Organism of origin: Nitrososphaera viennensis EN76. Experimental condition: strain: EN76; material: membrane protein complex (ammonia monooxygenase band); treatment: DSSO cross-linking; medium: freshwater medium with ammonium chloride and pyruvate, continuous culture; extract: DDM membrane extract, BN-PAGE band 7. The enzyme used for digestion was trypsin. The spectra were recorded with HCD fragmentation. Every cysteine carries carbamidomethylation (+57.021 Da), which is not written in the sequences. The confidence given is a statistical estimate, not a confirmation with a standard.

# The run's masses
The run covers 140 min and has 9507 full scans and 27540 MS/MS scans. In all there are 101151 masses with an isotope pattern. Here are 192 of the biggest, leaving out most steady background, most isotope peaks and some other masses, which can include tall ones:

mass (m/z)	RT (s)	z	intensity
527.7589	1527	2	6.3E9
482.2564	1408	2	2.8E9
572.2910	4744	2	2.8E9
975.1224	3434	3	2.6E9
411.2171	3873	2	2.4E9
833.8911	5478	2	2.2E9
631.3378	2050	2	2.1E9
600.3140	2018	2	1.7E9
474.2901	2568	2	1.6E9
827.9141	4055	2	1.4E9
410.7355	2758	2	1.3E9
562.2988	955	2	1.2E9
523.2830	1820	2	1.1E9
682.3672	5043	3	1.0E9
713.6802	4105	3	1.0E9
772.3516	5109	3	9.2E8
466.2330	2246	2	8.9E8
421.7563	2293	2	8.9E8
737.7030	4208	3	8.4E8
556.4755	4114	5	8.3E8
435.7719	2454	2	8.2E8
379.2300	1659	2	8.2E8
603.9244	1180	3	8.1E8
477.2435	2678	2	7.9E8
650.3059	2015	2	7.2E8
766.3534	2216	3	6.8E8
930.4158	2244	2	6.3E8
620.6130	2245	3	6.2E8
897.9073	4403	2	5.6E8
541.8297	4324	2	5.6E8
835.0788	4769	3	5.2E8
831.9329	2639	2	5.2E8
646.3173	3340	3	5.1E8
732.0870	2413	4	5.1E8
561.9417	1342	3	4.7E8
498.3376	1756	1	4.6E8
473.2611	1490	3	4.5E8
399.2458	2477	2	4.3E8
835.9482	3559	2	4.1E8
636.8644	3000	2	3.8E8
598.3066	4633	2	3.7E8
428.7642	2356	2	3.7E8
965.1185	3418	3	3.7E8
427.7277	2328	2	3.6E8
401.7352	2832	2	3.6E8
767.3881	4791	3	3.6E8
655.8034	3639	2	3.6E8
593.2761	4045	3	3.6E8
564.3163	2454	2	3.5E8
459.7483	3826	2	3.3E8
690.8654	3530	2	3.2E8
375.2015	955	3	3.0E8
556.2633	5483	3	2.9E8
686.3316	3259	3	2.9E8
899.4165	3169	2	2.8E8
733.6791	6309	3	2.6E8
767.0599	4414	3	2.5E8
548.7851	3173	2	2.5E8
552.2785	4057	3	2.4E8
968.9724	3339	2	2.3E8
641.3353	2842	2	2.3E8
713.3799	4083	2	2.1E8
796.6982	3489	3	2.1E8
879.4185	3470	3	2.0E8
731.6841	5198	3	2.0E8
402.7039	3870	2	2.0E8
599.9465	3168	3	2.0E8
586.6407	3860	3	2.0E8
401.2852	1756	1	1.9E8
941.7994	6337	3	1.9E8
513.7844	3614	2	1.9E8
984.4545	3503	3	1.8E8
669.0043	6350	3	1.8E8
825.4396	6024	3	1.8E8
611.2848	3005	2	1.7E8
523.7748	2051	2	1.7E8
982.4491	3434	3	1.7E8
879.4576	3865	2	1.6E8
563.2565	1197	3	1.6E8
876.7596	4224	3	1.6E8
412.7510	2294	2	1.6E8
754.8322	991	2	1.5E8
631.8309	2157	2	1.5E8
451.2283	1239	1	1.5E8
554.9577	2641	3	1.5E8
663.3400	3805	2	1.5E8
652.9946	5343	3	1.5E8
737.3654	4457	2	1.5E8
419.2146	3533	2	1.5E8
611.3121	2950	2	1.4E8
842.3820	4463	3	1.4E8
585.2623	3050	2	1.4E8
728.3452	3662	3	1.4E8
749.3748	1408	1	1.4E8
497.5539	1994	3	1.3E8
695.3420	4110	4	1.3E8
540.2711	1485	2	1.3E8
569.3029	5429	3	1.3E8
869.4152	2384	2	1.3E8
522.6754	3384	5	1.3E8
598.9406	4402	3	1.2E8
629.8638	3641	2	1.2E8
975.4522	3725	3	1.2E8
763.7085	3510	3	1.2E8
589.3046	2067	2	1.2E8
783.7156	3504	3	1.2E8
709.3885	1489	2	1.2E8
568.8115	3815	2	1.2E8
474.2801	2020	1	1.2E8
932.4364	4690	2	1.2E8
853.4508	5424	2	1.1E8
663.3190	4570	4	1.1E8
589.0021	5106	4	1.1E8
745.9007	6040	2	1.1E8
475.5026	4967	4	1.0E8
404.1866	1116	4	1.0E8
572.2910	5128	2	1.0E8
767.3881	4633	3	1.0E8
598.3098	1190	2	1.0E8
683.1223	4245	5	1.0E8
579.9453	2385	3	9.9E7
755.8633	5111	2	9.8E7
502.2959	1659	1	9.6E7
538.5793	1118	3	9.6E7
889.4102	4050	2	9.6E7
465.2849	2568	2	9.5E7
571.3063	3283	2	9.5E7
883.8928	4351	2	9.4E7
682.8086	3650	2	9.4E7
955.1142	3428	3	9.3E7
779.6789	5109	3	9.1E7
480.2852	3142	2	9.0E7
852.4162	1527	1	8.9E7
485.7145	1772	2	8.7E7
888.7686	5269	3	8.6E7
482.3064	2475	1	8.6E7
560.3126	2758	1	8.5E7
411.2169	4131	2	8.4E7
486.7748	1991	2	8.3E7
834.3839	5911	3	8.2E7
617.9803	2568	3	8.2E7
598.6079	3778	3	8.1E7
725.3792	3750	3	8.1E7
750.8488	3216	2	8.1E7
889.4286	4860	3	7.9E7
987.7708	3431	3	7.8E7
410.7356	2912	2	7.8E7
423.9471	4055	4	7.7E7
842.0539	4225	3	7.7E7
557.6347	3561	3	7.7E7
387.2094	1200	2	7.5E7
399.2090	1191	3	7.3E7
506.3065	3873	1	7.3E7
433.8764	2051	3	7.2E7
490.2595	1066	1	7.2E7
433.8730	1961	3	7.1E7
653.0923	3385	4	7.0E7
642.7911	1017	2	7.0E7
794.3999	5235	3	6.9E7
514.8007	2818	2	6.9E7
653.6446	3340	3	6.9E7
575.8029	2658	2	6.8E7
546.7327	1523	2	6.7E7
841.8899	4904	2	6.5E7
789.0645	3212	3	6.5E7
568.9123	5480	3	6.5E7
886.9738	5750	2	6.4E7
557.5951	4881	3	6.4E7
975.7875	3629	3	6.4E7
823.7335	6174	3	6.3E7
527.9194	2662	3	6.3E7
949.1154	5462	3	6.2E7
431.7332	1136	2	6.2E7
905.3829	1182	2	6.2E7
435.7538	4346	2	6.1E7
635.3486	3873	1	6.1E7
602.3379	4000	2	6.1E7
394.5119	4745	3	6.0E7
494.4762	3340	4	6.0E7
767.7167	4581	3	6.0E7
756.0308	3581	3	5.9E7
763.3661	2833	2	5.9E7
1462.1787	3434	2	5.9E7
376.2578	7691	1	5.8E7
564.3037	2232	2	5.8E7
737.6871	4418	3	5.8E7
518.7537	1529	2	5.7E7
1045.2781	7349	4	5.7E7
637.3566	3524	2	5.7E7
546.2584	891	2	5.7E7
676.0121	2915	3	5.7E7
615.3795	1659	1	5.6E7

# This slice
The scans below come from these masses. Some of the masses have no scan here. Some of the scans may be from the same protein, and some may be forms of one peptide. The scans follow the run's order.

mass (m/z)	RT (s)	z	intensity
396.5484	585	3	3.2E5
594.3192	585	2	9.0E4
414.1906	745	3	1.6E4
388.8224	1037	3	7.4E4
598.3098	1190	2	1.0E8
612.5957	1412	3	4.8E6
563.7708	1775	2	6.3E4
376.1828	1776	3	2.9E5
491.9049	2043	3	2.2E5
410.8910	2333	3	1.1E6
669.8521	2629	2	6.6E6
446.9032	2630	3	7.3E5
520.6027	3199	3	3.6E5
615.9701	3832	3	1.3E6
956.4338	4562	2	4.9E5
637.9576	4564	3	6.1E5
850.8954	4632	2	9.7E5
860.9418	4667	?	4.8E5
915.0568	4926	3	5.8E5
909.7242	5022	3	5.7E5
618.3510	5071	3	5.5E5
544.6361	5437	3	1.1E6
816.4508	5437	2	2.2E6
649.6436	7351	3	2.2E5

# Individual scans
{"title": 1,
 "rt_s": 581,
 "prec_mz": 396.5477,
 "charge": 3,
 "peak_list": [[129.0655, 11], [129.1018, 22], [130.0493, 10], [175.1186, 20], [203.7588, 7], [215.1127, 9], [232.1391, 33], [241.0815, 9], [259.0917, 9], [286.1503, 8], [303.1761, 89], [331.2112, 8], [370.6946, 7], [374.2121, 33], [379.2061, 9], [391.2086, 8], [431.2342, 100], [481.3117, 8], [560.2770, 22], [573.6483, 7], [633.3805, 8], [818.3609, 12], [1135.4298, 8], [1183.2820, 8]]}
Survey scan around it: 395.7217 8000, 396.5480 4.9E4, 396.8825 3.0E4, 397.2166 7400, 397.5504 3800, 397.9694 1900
Ions assigned:
int(GA): 129.0655
b2²⁺: 129.1018
y1: 175.1186
y2-NH3: 215.1127
y2: 232.1391
int(EE-H2O): 241.0815
int(EE): 259.0917
y3-NH3: 286.1503
y3: 303.1761
b6-NH3²⁺: 370.6946
y4: 374.2121
b6²⁺: 379.2061
y5: 431.2342
b4-H2O: 481.3117
y6: 560.2770
y8: 818.3609
Call: KKLEEEGAAGR
Confidence: near certain
Protein: Copper resistance protein CopC/CopD (NVIE_014300, A0A060HK45)

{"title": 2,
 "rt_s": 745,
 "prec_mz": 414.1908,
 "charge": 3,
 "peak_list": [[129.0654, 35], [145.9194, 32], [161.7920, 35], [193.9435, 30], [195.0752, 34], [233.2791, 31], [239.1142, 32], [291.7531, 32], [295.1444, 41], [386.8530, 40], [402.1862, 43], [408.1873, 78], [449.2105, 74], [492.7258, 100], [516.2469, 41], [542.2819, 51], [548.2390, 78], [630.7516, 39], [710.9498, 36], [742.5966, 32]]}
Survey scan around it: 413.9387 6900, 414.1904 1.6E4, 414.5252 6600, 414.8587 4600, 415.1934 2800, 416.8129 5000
Ions assigned:
b2-H2O: 239.1142
precursor-H2O³⁺: 408.1873
y7²⁺: 449.2105
y8²⁺: 492.7258
y4-CH4SO: 542.2819
y9-NH3²⁺: 548.2390
Call: QQSGPHFM[+15.9949]HR
Confidence: toss-up
Protein: Copper resistance protein CopC/CopD (NVIE_014300, A0A060HK45), if the peptide is right

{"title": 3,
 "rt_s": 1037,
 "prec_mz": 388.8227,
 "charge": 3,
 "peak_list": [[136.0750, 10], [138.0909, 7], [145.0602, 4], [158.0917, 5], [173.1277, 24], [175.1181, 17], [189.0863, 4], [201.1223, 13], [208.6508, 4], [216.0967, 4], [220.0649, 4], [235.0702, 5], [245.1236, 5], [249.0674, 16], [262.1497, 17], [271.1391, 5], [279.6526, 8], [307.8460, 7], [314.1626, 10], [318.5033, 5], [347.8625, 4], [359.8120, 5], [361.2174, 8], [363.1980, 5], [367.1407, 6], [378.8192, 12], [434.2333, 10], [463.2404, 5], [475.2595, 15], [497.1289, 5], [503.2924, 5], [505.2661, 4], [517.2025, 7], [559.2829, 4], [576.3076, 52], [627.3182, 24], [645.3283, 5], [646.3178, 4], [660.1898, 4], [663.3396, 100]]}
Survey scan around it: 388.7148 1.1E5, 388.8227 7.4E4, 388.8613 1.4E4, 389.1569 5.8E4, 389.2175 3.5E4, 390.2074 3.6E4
Ions assigned:
imm Y: 136.0750
b2: 145.0602
y1-NH3: 158.0917
y1: 175.1181
y2-NH3: 245.1236
y2: 262.1497
y10³⁺: 359.8120
y3: 363.1980
y4: 434.2333
b5: 497.1289
y5: 505.2661
b6: 660.1898
Call: SGGQEYAATSR and a calcium ion in place of two protons (+37.947 Da), position not fixed by the fragments
Confidence: very likely
Protein: Copper resistance protein CopC/CopD (NVIE_014300, A0A060HK45)

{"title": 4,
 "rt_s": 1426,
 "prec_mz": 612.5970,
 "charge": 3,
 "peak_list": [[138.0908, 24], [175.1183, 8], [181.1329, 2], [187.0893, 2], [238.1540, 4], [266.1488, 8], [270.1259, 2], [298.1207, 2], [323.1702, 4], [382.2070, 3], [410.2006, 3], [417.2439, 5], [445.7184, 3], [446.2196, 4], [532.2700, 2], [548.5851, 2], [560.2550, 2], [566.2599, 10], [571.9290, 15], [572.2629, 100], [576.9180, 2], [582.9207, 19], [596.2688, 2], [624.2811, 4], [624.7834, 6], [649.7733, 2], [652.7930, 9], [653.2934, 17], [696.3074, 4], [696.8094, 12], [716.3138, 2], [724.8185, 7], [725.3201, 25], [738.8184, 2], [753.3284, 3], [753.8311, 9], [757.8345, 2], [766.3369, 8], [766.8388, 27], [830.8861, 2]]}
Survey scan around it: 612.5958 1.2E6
Ions assigned: no ion series assigned
Call: no peptide assigned

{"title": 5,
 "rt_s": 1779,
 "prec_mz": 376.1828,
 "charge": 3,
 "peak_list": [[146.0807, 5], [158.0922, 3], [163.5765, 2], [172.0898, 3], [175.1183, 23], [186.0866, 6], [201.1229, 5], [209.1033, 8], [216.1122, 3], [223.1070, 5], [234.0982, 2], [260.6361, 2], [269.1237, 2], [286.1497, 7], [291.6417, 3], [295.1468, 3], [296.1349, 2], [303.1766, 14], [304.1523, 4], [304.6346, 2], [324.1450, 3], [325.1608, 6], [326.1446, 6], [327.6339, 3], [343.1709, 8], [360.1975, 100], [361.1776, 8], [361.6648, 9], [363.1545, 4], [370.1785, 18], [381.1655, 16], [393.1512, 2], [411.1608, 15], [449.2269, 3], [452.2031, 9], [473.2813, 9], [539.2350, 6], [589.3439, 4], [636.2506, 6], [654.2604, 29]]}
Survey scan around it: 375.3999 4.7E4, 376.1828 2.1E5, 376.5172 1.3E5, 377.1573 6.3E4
Ions assigned:
y1-NH3: 158.0922
y3-NH3²⁺: 172.0898
y1: 175.1183
int(GQ): 186.0866
int(HA): 209.1033
a2: 216.1122
y2-NH3: 286.1497
int(HAS): 296.1349
y2: 303.1766
int(WH): 324.1450
b6²⁺: 327.6339
y3-NH3: 343.1709
y3: 360.1975
b3-H2O: 363.1545
precursor-H2O³⁺: 370.1785
b3: 381.1655
int(HASD): 411.1608
b4: 452.2031
y4: 473.2813
b5: 539.2350
b6-H2O: 636.2506
b6: 654.2604
Call: GWHASDLGQR
Confidence: near certain
Protein: LTD domain-containing protein (NVIE_025990, A0A060HP15)

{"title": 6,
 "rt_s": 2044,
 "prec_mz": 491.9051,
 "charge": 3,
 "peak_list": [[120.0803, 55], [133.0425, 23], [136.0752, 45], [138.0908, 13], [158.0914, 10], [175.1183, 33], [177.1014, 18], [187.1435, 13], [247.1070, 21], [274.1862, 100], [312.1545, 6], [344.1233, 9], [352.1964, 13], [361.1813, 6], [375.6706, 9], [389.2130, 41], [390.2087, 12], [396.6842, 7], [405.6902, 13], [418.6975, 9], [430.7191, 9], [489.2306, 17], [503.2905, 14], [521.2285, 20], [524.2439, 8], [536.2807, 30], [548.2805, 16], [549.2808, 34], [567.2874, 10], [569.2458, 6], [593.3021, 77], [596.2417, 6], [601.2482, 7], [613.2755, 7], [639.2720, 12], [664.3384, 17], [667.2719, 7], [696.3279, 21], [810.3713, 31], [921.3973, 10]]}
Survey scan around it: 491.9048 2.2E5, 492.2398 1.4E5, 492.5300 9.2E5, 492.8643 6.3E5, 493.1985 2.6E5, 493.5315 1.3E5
Ions assigned:
imm F: 120.0803
y1-NH3: 158.0914
y1: 175.1183
a2: 187.1435
y2: 274.1862
b3: 352.1964
y3: 389.2130
b8-H2O²⁺: 396.6842
b8²⁺: 405.6902
y4: 536.2807
b6-H2O: 549.2808
b6: 567.2874
y5: 593.3021
y6: 664.3384
b7: 696.3279
b8: 810.3713
b10-NH3: 921.3973
Call: TLHTGGENAGFDVR
Confidence: near certain
Protein: Small GTP-binding protein (NVIE_003670, A0A060HG36)

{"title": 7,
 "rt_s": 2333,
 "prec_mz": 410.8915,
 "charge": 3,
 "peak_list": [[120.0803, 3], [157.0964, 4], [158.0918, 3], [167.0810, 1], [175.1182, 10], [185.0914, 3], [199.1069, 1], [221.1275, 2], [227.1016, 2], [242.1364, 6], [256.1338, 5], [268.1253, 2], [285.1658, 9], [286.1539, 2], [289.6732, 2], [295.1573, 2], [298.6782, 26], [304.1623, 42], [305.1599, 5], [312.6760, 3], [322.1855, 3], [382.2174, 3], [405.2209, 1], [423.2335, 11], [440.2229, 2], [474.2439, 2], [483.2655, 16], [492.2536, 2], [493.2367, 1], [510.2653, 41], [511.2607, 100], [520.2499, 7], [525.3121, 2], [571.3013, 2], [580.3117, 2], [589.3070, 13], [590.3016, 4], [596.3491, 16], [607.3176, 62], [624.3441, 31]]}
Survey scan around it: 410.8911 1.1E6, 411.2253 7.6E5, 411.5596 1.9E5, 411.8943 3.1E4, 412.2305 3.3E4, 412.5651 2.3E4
Ions assigned:
imm F: 120.0803
int(PS-CO): 157.0964
y1-NH3: 158.0918
int(PS-H2O): 167.0810
y1: 175.1182
int(PS): 185.0914
int(PE-CO): 199.1069
int(PE): 227.1016
b5²⁺: 256.1338
b3: 285.1658
y5-H2O²⁺: 295.1573
y5²⁺: 304.1623
y2-NH3: 305.1599
b6²⁺: 312.6760
y2: 322.1855
b4: 382.2174
y3-H2O: 405.2209
y3: 423.2335
int(GRPE): 440.2229
a5: 483.2655
y4-H2O: 492.2536
y4-NH3: 493.2367
y4: 510.2653
b5: 511.2607
y10-H2O²⁺: 571.3013
y10²⁺: 580.3117
y5-H2O: 589.3070
a6: 596.3491
y5: 607.3176
b6: 624.3441
Call: AGRPEIPSTFR
Confidence: near certain
Protein: DUF2070-domain containing protein (NVIE_001540, A0A060HFG8)

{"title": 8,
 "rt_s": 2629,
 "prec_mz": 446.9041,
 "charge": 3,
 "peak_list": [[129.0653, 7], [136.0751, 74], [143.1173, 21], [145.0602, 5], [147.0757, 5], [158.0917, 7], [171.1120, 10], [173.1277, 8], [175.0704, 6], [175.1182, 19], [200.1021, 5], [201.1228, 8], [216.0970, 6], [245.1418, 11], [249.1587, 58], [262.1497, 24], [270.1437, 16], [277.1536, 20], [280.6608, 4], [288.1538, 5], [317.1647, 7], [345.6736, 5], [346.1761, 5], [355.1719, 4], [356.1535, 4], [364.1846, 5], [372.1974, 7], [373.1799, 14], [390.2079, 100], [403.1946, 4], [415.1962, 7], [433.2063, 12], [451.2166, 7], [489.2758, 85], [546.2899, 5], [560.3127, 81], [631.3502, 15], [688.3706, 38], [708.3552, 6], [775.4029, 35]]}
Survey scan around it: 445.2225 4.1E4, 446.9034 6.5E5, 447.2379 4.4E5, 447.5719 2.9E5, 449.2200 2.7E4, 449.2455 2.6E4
Ions assigned:
int(GA): 129.0653
imm Y: 136.0751
int(AV-CO): 143.1173
int(SG): 145.0602
int(SS-CO): 147.0757
y1-NH3: 158.0917
int(AV): 171.1120
int(IS-CO): 173.1277
int(SS): 175.0704
y1: 175.1182
int(GAA): 200.1021
int(IS): 201.1228
int(QS): 216.0970
y4²⁺: 245.1418
a2: 249.1587
y2: 262.1497
int(ISS-H2O): 270.1437
b2: 277.1536
y5²⁺: 280.6608
int(ISS): 288.1538
b3-H2O: 346.1761
b3: 364.1846
y3-H2O: 372.1974
y3-NH3: 373.1799
y3: 390.2079
b4-H2O: 433.2063
b4: 451.2166
y4: 489.2758
b5-H2O: 546.2899
y5: 560.3127
y6: 631.3502
y7: 688.3706
b7: 708.3552
y8: 775.4029
Call: YISSLSGAAVQSR
Confidence: near certain
Protein: DUF2070-domain containing protein (NVIE_001540, A0A060HFG8)

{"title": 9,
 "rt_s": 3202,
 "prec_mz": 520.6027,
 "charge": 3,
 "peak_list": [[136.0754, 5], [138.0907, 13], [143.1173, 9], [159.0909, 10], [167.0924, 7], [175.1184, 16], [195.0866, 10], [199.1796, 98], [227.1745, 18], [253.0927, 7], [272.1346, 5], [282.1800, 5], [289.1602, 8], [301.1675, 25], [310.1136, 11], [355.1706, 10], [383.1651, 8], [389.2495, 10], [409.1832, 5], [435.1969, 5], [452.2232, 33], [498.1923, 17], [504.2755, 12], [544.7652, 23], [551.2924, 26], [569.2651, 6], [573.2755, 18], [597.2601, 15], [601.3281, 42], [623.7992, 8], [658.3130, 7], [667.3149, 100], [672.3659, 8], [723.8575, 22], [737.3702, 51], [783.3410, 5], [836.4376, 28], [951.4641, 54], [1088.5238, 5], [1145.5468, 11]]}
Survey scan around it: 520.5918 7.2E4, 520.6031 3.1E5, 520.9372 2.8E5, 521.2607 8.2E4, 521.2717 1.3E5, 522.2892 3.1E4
Ions assigned:
imm Y: 136.0754
imm W: 159.0909
int(GH-CO): 167.0924
y1: 175.1184
int(GH): 195.0866
a2: 199.1796
b2: 227.1745
int(HD): 253.0927
y2-NH3: 272.1346
y2: 289.1602
int(GHD): 310.1136
int(STGH): 383.1651
int(GHDV): 409.1832
y3-NH3: 435.1969
y3: 452.2232
y8²⁺: 544.7652
y4: 551.2924
y9²⁺: 573.2755
y10²⁺: 623.7992
y11-H2O²⁺: 658.3130
y11²⁺: 667.3149
y12²⁺: 723.8575
y5: 737.3702
y6: 836.4376
y7: 951.4641
y8: 1088.5238
y9: 1145.5468
Call: LISTGHDVWVYNR
Confidence: near certain
Protein: Putative 2-hydroxy-3-oxopropionate reductase (garR, A0A060HIX3)

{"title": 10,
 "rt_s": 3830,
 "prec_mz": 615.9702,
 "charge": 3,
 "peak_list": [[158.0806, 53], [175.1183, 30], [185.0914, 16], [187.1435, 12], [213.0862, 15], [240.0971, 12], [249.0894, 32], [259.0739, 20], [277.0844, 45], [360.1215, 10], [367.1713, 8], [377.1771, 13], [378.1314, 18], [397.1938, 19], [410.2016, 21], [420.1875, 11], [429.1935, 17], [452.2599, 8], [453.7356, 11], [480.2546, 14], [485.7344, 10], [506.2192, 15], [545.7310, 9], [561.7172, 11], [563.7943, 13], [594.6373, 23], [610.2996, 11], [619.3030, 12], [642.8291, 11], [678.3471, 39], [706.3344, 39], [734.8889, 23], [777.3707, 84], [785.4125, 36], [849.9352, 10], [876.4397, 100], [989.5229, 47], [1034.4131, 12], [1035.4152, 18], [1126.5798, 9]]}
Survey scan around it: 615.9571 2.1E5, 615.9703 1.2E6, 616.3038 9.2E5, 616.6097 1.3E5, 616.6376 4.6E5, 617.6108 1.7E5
Ions assigned:
y1: 175.1183
b2-CH4SO: 213.0862
a2: 249.0894
b2-H2O: 259.0739
b2: 277.0844
b3-H2O: 360.1215
int(AASH): 367.1713
y3: 377.1771
b3: 378.1314
b8-H2O²⁺: 420.1875
b8²⁺: 429.1935
b9²⁺: 485.7344
y4: 506.2192
y10²⁺: 563.7943
precursor-CH4SO³⁺: 594.6373
precursor-NH3³⁺: 610.2996
y5: 619.3030
y12²⁺: 642.8291
y13²⁺: 678.3471
y6: 706.3344
y14²⁺: 734.8889
y7: 777.3707
y15²⁺: 785.4125
y16²⁺: 849.9352
y8: 876.4397
y9: 989.5229
y10: 1126.5798
Call: M[+15.9949]ETIAASHLVASLESDR
Confidence: near certain
Protein: Putative aspartokinase (NVIE_021110, A0A060HLL3)

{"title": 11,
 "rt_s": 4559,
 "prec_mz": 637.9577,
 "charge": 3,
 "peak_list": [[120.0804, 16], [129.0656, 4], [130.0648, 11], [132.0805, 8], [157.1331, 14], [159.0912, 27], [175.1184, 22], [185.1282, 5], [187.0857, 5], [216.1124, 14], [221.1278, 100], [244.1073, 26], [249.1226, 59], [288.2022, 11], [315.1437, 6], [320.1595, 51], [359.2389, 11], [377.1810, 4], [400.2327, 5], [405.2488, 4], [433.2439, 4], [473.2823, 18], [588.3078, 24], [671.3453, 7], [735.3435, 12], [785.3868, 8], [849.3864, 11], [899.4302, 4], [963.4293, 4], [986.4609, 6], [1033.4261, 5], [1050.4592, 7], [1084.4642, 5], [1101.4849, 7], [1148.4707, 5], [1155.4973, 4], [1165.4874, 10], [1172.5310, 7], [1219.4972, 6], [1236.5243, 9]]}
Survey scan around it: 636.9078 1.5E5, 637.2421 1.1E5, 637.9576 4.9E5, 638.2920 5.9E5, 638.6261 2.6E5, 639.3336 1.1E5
Ions assigned:
imm F: 120.0804
int(AI-CO): 157.1331
imm W: 159.0912
y1: 175.1184
int(AI): 185.1282
int(GW-CO): 216.1124
a2: 221.1278
int(GW): 244.1073
b2: 249.1226
y2: 288.2022
int(GWA): 315.1437
b3: 320.1595
y3: 359.2389
a4: 405.2488
b4: 433.2439
y4: 473.2823
y5: 588.3078
y6-CH4SO: 671.3453
y6: 735.3435
y7-CH4SO: 785.3868
y7: 849.3864
y8-CH4SO: 899.4302
y8: 963.4293
y9-CH4SO: 986.4609
y9-NH3: 1033.4261
y9: 1050.4592
y10-CH4SO: 1101.4849
y10-NH3: 1148.4707
y10: 1165.4874
y11-CH4SO: 1172.5310
y11-NH3: 1219.4972
y11: 1236.5243
Call: TFAIGWADSNNM[+15.9949]DNALR
Confidence: near certain
Protein: DUF2070-domain containing protein (NVIE_001540, A0A060HFG8)

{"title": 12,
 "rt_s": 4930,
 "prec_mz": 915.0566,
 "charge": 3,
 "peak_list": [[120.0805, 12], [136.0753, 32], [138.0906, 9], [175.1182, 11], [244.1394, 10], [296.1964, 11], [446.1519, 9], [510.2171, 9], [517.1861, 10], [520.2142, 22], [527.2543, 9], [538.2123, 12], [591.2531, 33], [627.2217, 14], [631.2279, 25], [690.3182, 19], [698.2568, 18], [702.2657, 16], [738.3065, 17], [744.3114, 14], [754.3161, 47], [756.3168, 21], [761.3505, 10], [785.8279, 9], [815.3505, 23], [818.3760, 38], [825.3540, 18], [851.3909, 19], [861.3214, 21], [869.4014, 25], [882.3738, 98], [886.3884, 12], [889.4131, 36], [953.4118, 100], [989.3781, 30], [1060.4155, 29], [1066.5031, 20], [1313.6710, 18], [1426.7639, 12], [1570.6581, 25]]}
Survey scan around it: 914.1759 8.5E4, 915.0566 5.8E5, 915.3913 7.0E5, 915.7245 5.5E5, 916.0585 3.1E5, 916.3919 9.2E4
Ions assigned:
imm F: 120.0805
imm Y: 136.0753
y1: 175.1182
int(SDQD): 446.1519
a5: 510.2171
b5: 538.2123
y4: 627.2217
y5: 698.2568
b7-H2O: 738.3065
y13²⁺: 744.3114
b7: 756.3168
b8-H2O: 851.3909
y6: 861.3214
b8: 869.4014
y8: 989.3781
y9: 1060.4155
b16: 1570.6581
Call: TSEGYFALGGASDQDAIAGAYAEM[+31.9898]CR
Confidence: toss-up
Protein: DUF2070-domain containing protein (NVIE_001540, A0A060HFG8), if the peptide is right

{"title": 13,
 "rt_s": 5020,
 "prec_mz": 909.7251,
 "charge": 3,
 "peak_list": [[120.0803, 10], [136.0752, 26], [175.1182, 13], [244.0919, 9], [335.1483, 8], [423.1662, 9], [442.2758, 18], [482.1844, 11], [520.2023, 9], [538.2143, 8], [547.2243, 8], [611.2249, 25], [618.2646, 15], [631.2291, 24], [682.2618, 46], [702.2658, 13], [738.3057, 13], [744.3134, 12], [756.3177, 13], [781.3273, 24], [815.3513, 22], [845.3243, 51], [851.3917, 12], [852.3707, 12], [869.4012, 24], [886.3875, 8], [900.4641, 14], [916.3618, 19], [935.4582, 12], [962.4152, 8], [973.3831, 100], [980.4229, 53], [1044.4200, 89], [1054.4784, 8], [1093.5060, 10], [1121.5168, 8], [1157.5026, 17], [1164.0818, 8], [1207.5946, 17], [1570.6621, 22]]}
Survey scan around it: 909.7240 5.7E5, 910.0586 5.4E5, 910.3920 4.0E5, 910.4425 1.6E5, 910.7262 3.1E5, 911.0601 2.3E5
Ions assigned:
imm F: 120.0803
imm Y: 136.0752
y1: 175.1182
int(DQ): 244.0919
y2: 335.1483
y6²⁺: 423.1662
y3: 482.1844
b5-H2O: 520.2023
b5: 538.2143
y4-CH4SO: 547.2243
y4: 611.2249
y5-CH4SO: 618.2646
y5: 682.2618
b7-H2O: 738.3057
b7: 756.3177
y6-CH4SO: 781.3273
y6: 845.3243
b8-H2O: 851.3917
b8: 869.4012
y7: 916.3618
y8: 973.3831
y9-CH4SO: 980.4229
y9: 1044.4200
b11: 1054.4784
y10-CH4SO: 1093.5060
y10: 1157.5026
b16: 1570.6621
Call: TSEGYFALGGASDQDAIAGAYAEM[+15.9949]CR
Confidence: near certain
Protein: DUF2070-domain containing protein (NVIE_001540, A0A060HFG8)

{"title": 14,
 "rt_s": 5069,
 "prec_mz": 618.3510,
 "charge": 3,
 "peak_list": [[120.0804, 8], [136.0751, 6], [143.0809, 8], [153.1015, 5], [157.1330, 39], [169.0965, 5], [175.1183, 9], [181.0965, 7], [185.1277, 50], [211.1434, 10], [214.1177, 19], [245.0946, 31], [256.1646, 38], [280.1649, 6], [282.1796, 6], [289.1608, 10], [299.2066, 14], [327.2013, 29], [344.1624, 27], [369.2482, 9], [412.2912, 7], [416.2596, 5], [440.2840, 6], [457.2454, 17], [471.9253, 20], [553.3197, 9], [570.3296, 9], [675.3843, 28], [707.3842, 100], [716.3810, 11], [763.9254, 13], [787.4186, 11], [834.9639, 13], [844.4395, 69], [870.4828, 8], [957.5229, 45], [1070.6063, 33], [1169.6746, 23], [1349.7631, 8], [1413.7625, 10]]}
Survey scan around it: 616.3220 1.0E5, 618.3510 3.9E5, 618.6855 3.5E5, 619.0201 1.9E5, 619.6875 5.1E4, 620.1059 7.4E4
Ions assigned:
imm Y: 136.0751
int(AA): 143.0809
a2: 157.1330
y1: 175.1183
b2: 185.1277
int(LP): 211.1434
int(AAA): 214.1177
int(PM[+15.9949]): 245.0946
b3: 256.1646
int(ALP): 282.1796
a4: 299.2066
b4: 327.2013
int(PM[+15.9949]V): 344.1624
a5: 412.2912
y3: 416.2596
b5: 440.2840
int(LPM[+15.9949]V): 457.2454
y4: 553.3197
int(PM[+15.9949]VLL): 570.3296
y12-CH4SO²⁺: 675.3843
y12²⁺: 707.3842
y5: 716.3810
y13²⁺: 763.9254
y6: 787.4186
y15²⁺: 834.9639
y7: 844.4395
y16²⁺: 870.4828
y8: 957.5229
y9: 1070.6063
y10: 1169.6746
y12-CH4SO: 1349.7631
y12: 1413.7625
Call: LAAALPM[+15.9949]VLLGAYHQLR
Confidence: near certain
Protein: Copper resistance protein CopC/CopD (NVIE_014300, A0A060HK45)

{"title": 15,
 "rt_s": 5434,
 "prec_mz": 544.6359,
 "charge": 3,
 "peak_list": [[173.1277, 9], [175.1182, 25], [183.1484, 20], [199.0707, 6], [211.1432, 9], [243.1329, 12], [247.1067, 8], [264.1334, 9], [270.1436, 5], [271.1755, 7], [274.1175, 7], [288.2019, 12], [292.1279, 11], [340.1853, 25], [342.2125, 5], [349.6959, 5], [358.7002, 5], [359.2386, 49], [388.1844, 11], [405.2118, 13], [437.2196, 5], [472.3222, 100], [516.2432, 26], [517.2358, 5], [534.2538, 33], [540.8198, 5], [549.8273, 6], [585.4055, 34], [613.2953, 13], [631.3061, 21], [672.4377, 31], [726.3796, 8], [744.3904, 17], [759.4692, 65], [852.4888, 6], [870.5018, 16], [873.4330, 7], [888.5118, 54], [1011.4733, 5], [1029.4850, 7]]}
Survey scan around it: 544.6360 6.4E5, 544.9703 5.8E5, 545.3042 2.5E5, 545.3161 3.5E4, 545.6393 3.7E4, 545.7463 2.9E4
Ions assigned:
y1: 175.1182
int(PI-CO): 183.1484
int(PI): 211.1432
int(LE): 243.1329
a2: 264.1334
y2-NH3: 271.1755
b2-H2O: 274.1175
y2: 288.2019
b2: 292.1279
int(LEP): 340.1853
y3-NH3: 342.2125
y3: 359.2386
b3-NH3: 388.1844
b3: 405.2118
y4: 472.3222
b4-H2O: 516.2432
b4: 534.2538
y10-H2O²⁺: 540.8198
y10²⁺: 549.8273
y5: 585.4055
b5-H2O: 613.2953
b5: 631.3061
y6: 672.4377
b6-H2O: 726.3796
b6: 744.3904
y7: 759.4692
y8-H2O: 870.5018
b7: 873.4330
y8: 888.5118
b9-H2O: 1029.4850
Call: QYLEPIESSILAIR
Confidence: near certain
Protein: DUF3108 domain-containing protein (NVIE_027780, A0A060HPJ0)

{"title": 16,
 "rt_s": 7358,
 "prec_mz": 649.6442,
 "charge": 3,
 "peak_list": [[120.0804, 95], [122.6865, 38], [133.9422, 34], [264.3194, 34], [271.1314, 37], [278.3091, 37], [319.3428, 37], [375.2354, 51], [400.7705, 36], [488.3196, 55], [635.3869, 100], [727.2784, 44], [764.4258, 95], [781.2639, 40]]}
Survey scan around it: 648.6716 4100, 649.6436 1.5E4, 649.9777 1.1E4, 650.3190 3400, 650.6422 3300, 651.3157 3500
Ions assigned:
imm F: 120.0804
y3: 375.2354
y4: 488.3196
y5: 635.3869
b6: 727.2784
y6: 764.4258
Call: M[+15.9949]LDM[+15.9949]GFIDDIEFILSR
Confidence: very likely
Protein: Superfamily II helicase (NVIE_012940, A0A060HFZ3)

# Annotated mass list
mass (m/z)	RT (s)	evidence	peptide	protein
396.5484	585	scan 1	KKLEEEGAAGR	Copper resistance protein CopC/CopD (A0A060HK45)
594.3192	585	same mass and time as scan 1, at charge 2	KKLEEEGAAGR	Copper resistance protein CopC/CopD (A0A060HK45)
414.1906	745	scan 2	QQSGPHFM[+15.9949]HR (uncertain)	Copper resistance protein CopC/CopD (A0A060HK45), if the peptide is right
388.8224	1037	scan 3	SGGQEYAATSR, carrying a calcium ion in place of two protons (+37.947 Da) at an undetermined site	Copper resistance protein CopC/CopD (A0A060HK45)
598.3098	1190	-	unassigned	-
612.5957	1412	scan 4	unassigned	-
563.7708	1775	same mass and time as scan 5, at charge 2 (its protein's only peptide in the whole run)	GWHASDLGQR	LTD domain-containing protein (A0A060HP15) (rests on one peptide)
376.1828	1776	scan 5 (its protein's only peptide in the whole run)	GWHASDLGQR	LTD domain-containing protein (A0A060HP15) (rests on one peptide)
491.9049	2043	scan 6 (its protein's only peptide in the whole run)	TLHTGGENAGFDVR	Small GTP-binding protein (A0A060HG36) (rests on one peptide)
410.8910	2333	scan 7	AGRPEIPSTFR	DUF2070-domain containing protein (A0A060HFG8)
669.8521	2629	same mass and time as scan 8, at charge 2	YISSLSGAAVQSR	DUF2070-domain containing protein (A0A060HFG8)
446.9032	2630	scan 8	YISSLSGAAVQSR	DUF2070-domain containing protein (A0A060HFG8)
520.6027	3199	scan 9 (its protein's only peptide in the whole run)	LISTGHDVWVYNR	garR (rests on one peptide)
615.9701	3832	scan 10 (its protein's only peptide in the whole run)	M[+15.9949]ETIAASHLVASLESDR	Putative aspartokinase (A0A060HLL3) (rests on one peptide)
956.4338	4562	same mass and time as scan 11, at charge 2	TFAIGWADSNNM[+15.9949]DNALR	DUF2070-domain containing protein (A0A060HFG8)
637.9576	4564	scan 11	TFAIGWADSNNM[+15.9949]DNALR	DUF2070-domain containing protein (A0A060HFG8)
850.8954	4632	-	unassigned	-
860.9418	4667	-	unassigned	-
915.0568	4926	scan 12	TSEGYFALGGASDQDAIAGAYAEM[+31.9898]CR (only a guess)	DUF2070-domain containing protein (A0A060HFG8), if the peptide is right
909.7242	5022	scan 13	TSEGYFALGGASDQDAIAGAYAEM[+15.9949]CR	DUF2070-domain containing protein (A0A060HFG8)
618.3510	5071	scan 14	LAAALPM[+15.9949]VLLGAYHQLR	Copper resistance protein CopC/CopD (A0A060HK45)
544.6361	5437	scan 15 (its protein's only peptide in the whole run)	QYLEPIESSILAIR	DUF3108 domain-containing protein (A0A060HPJ0) (rests on one peptide)
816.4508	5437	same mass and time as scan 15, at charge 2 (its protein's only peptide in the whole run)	QYLEPIESSILAIR	DUF3108 domain-containing protein (A0A060HPJ0) (rests on one peptide)
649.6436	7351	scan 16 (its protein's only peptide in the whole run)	M[+15.9949]LDM[+15.9949]GFIDDIEFILSR	Superfamily II helicase (A0A060HFZ3) (rests on one peptide)

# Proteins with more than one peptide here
- Scans 1, 3 and 14: 3 peptides of Copper resistance protein CopC/CopD (NVIE_014300, A0A060HK45). These scans cover residues 179-189, 394-410 and 421-431 of its 643 residues. Scan 2 may belong here too.
- Scans 7, 8, 11 and 13: 4 peptides of DUF2070-domain containing protein (NVIE_001540, A0A060HFG8). These scans cover residues 200-210, 311-323, 460-476 and 512-537 of its 597 residues. Scan 12 may belong here too.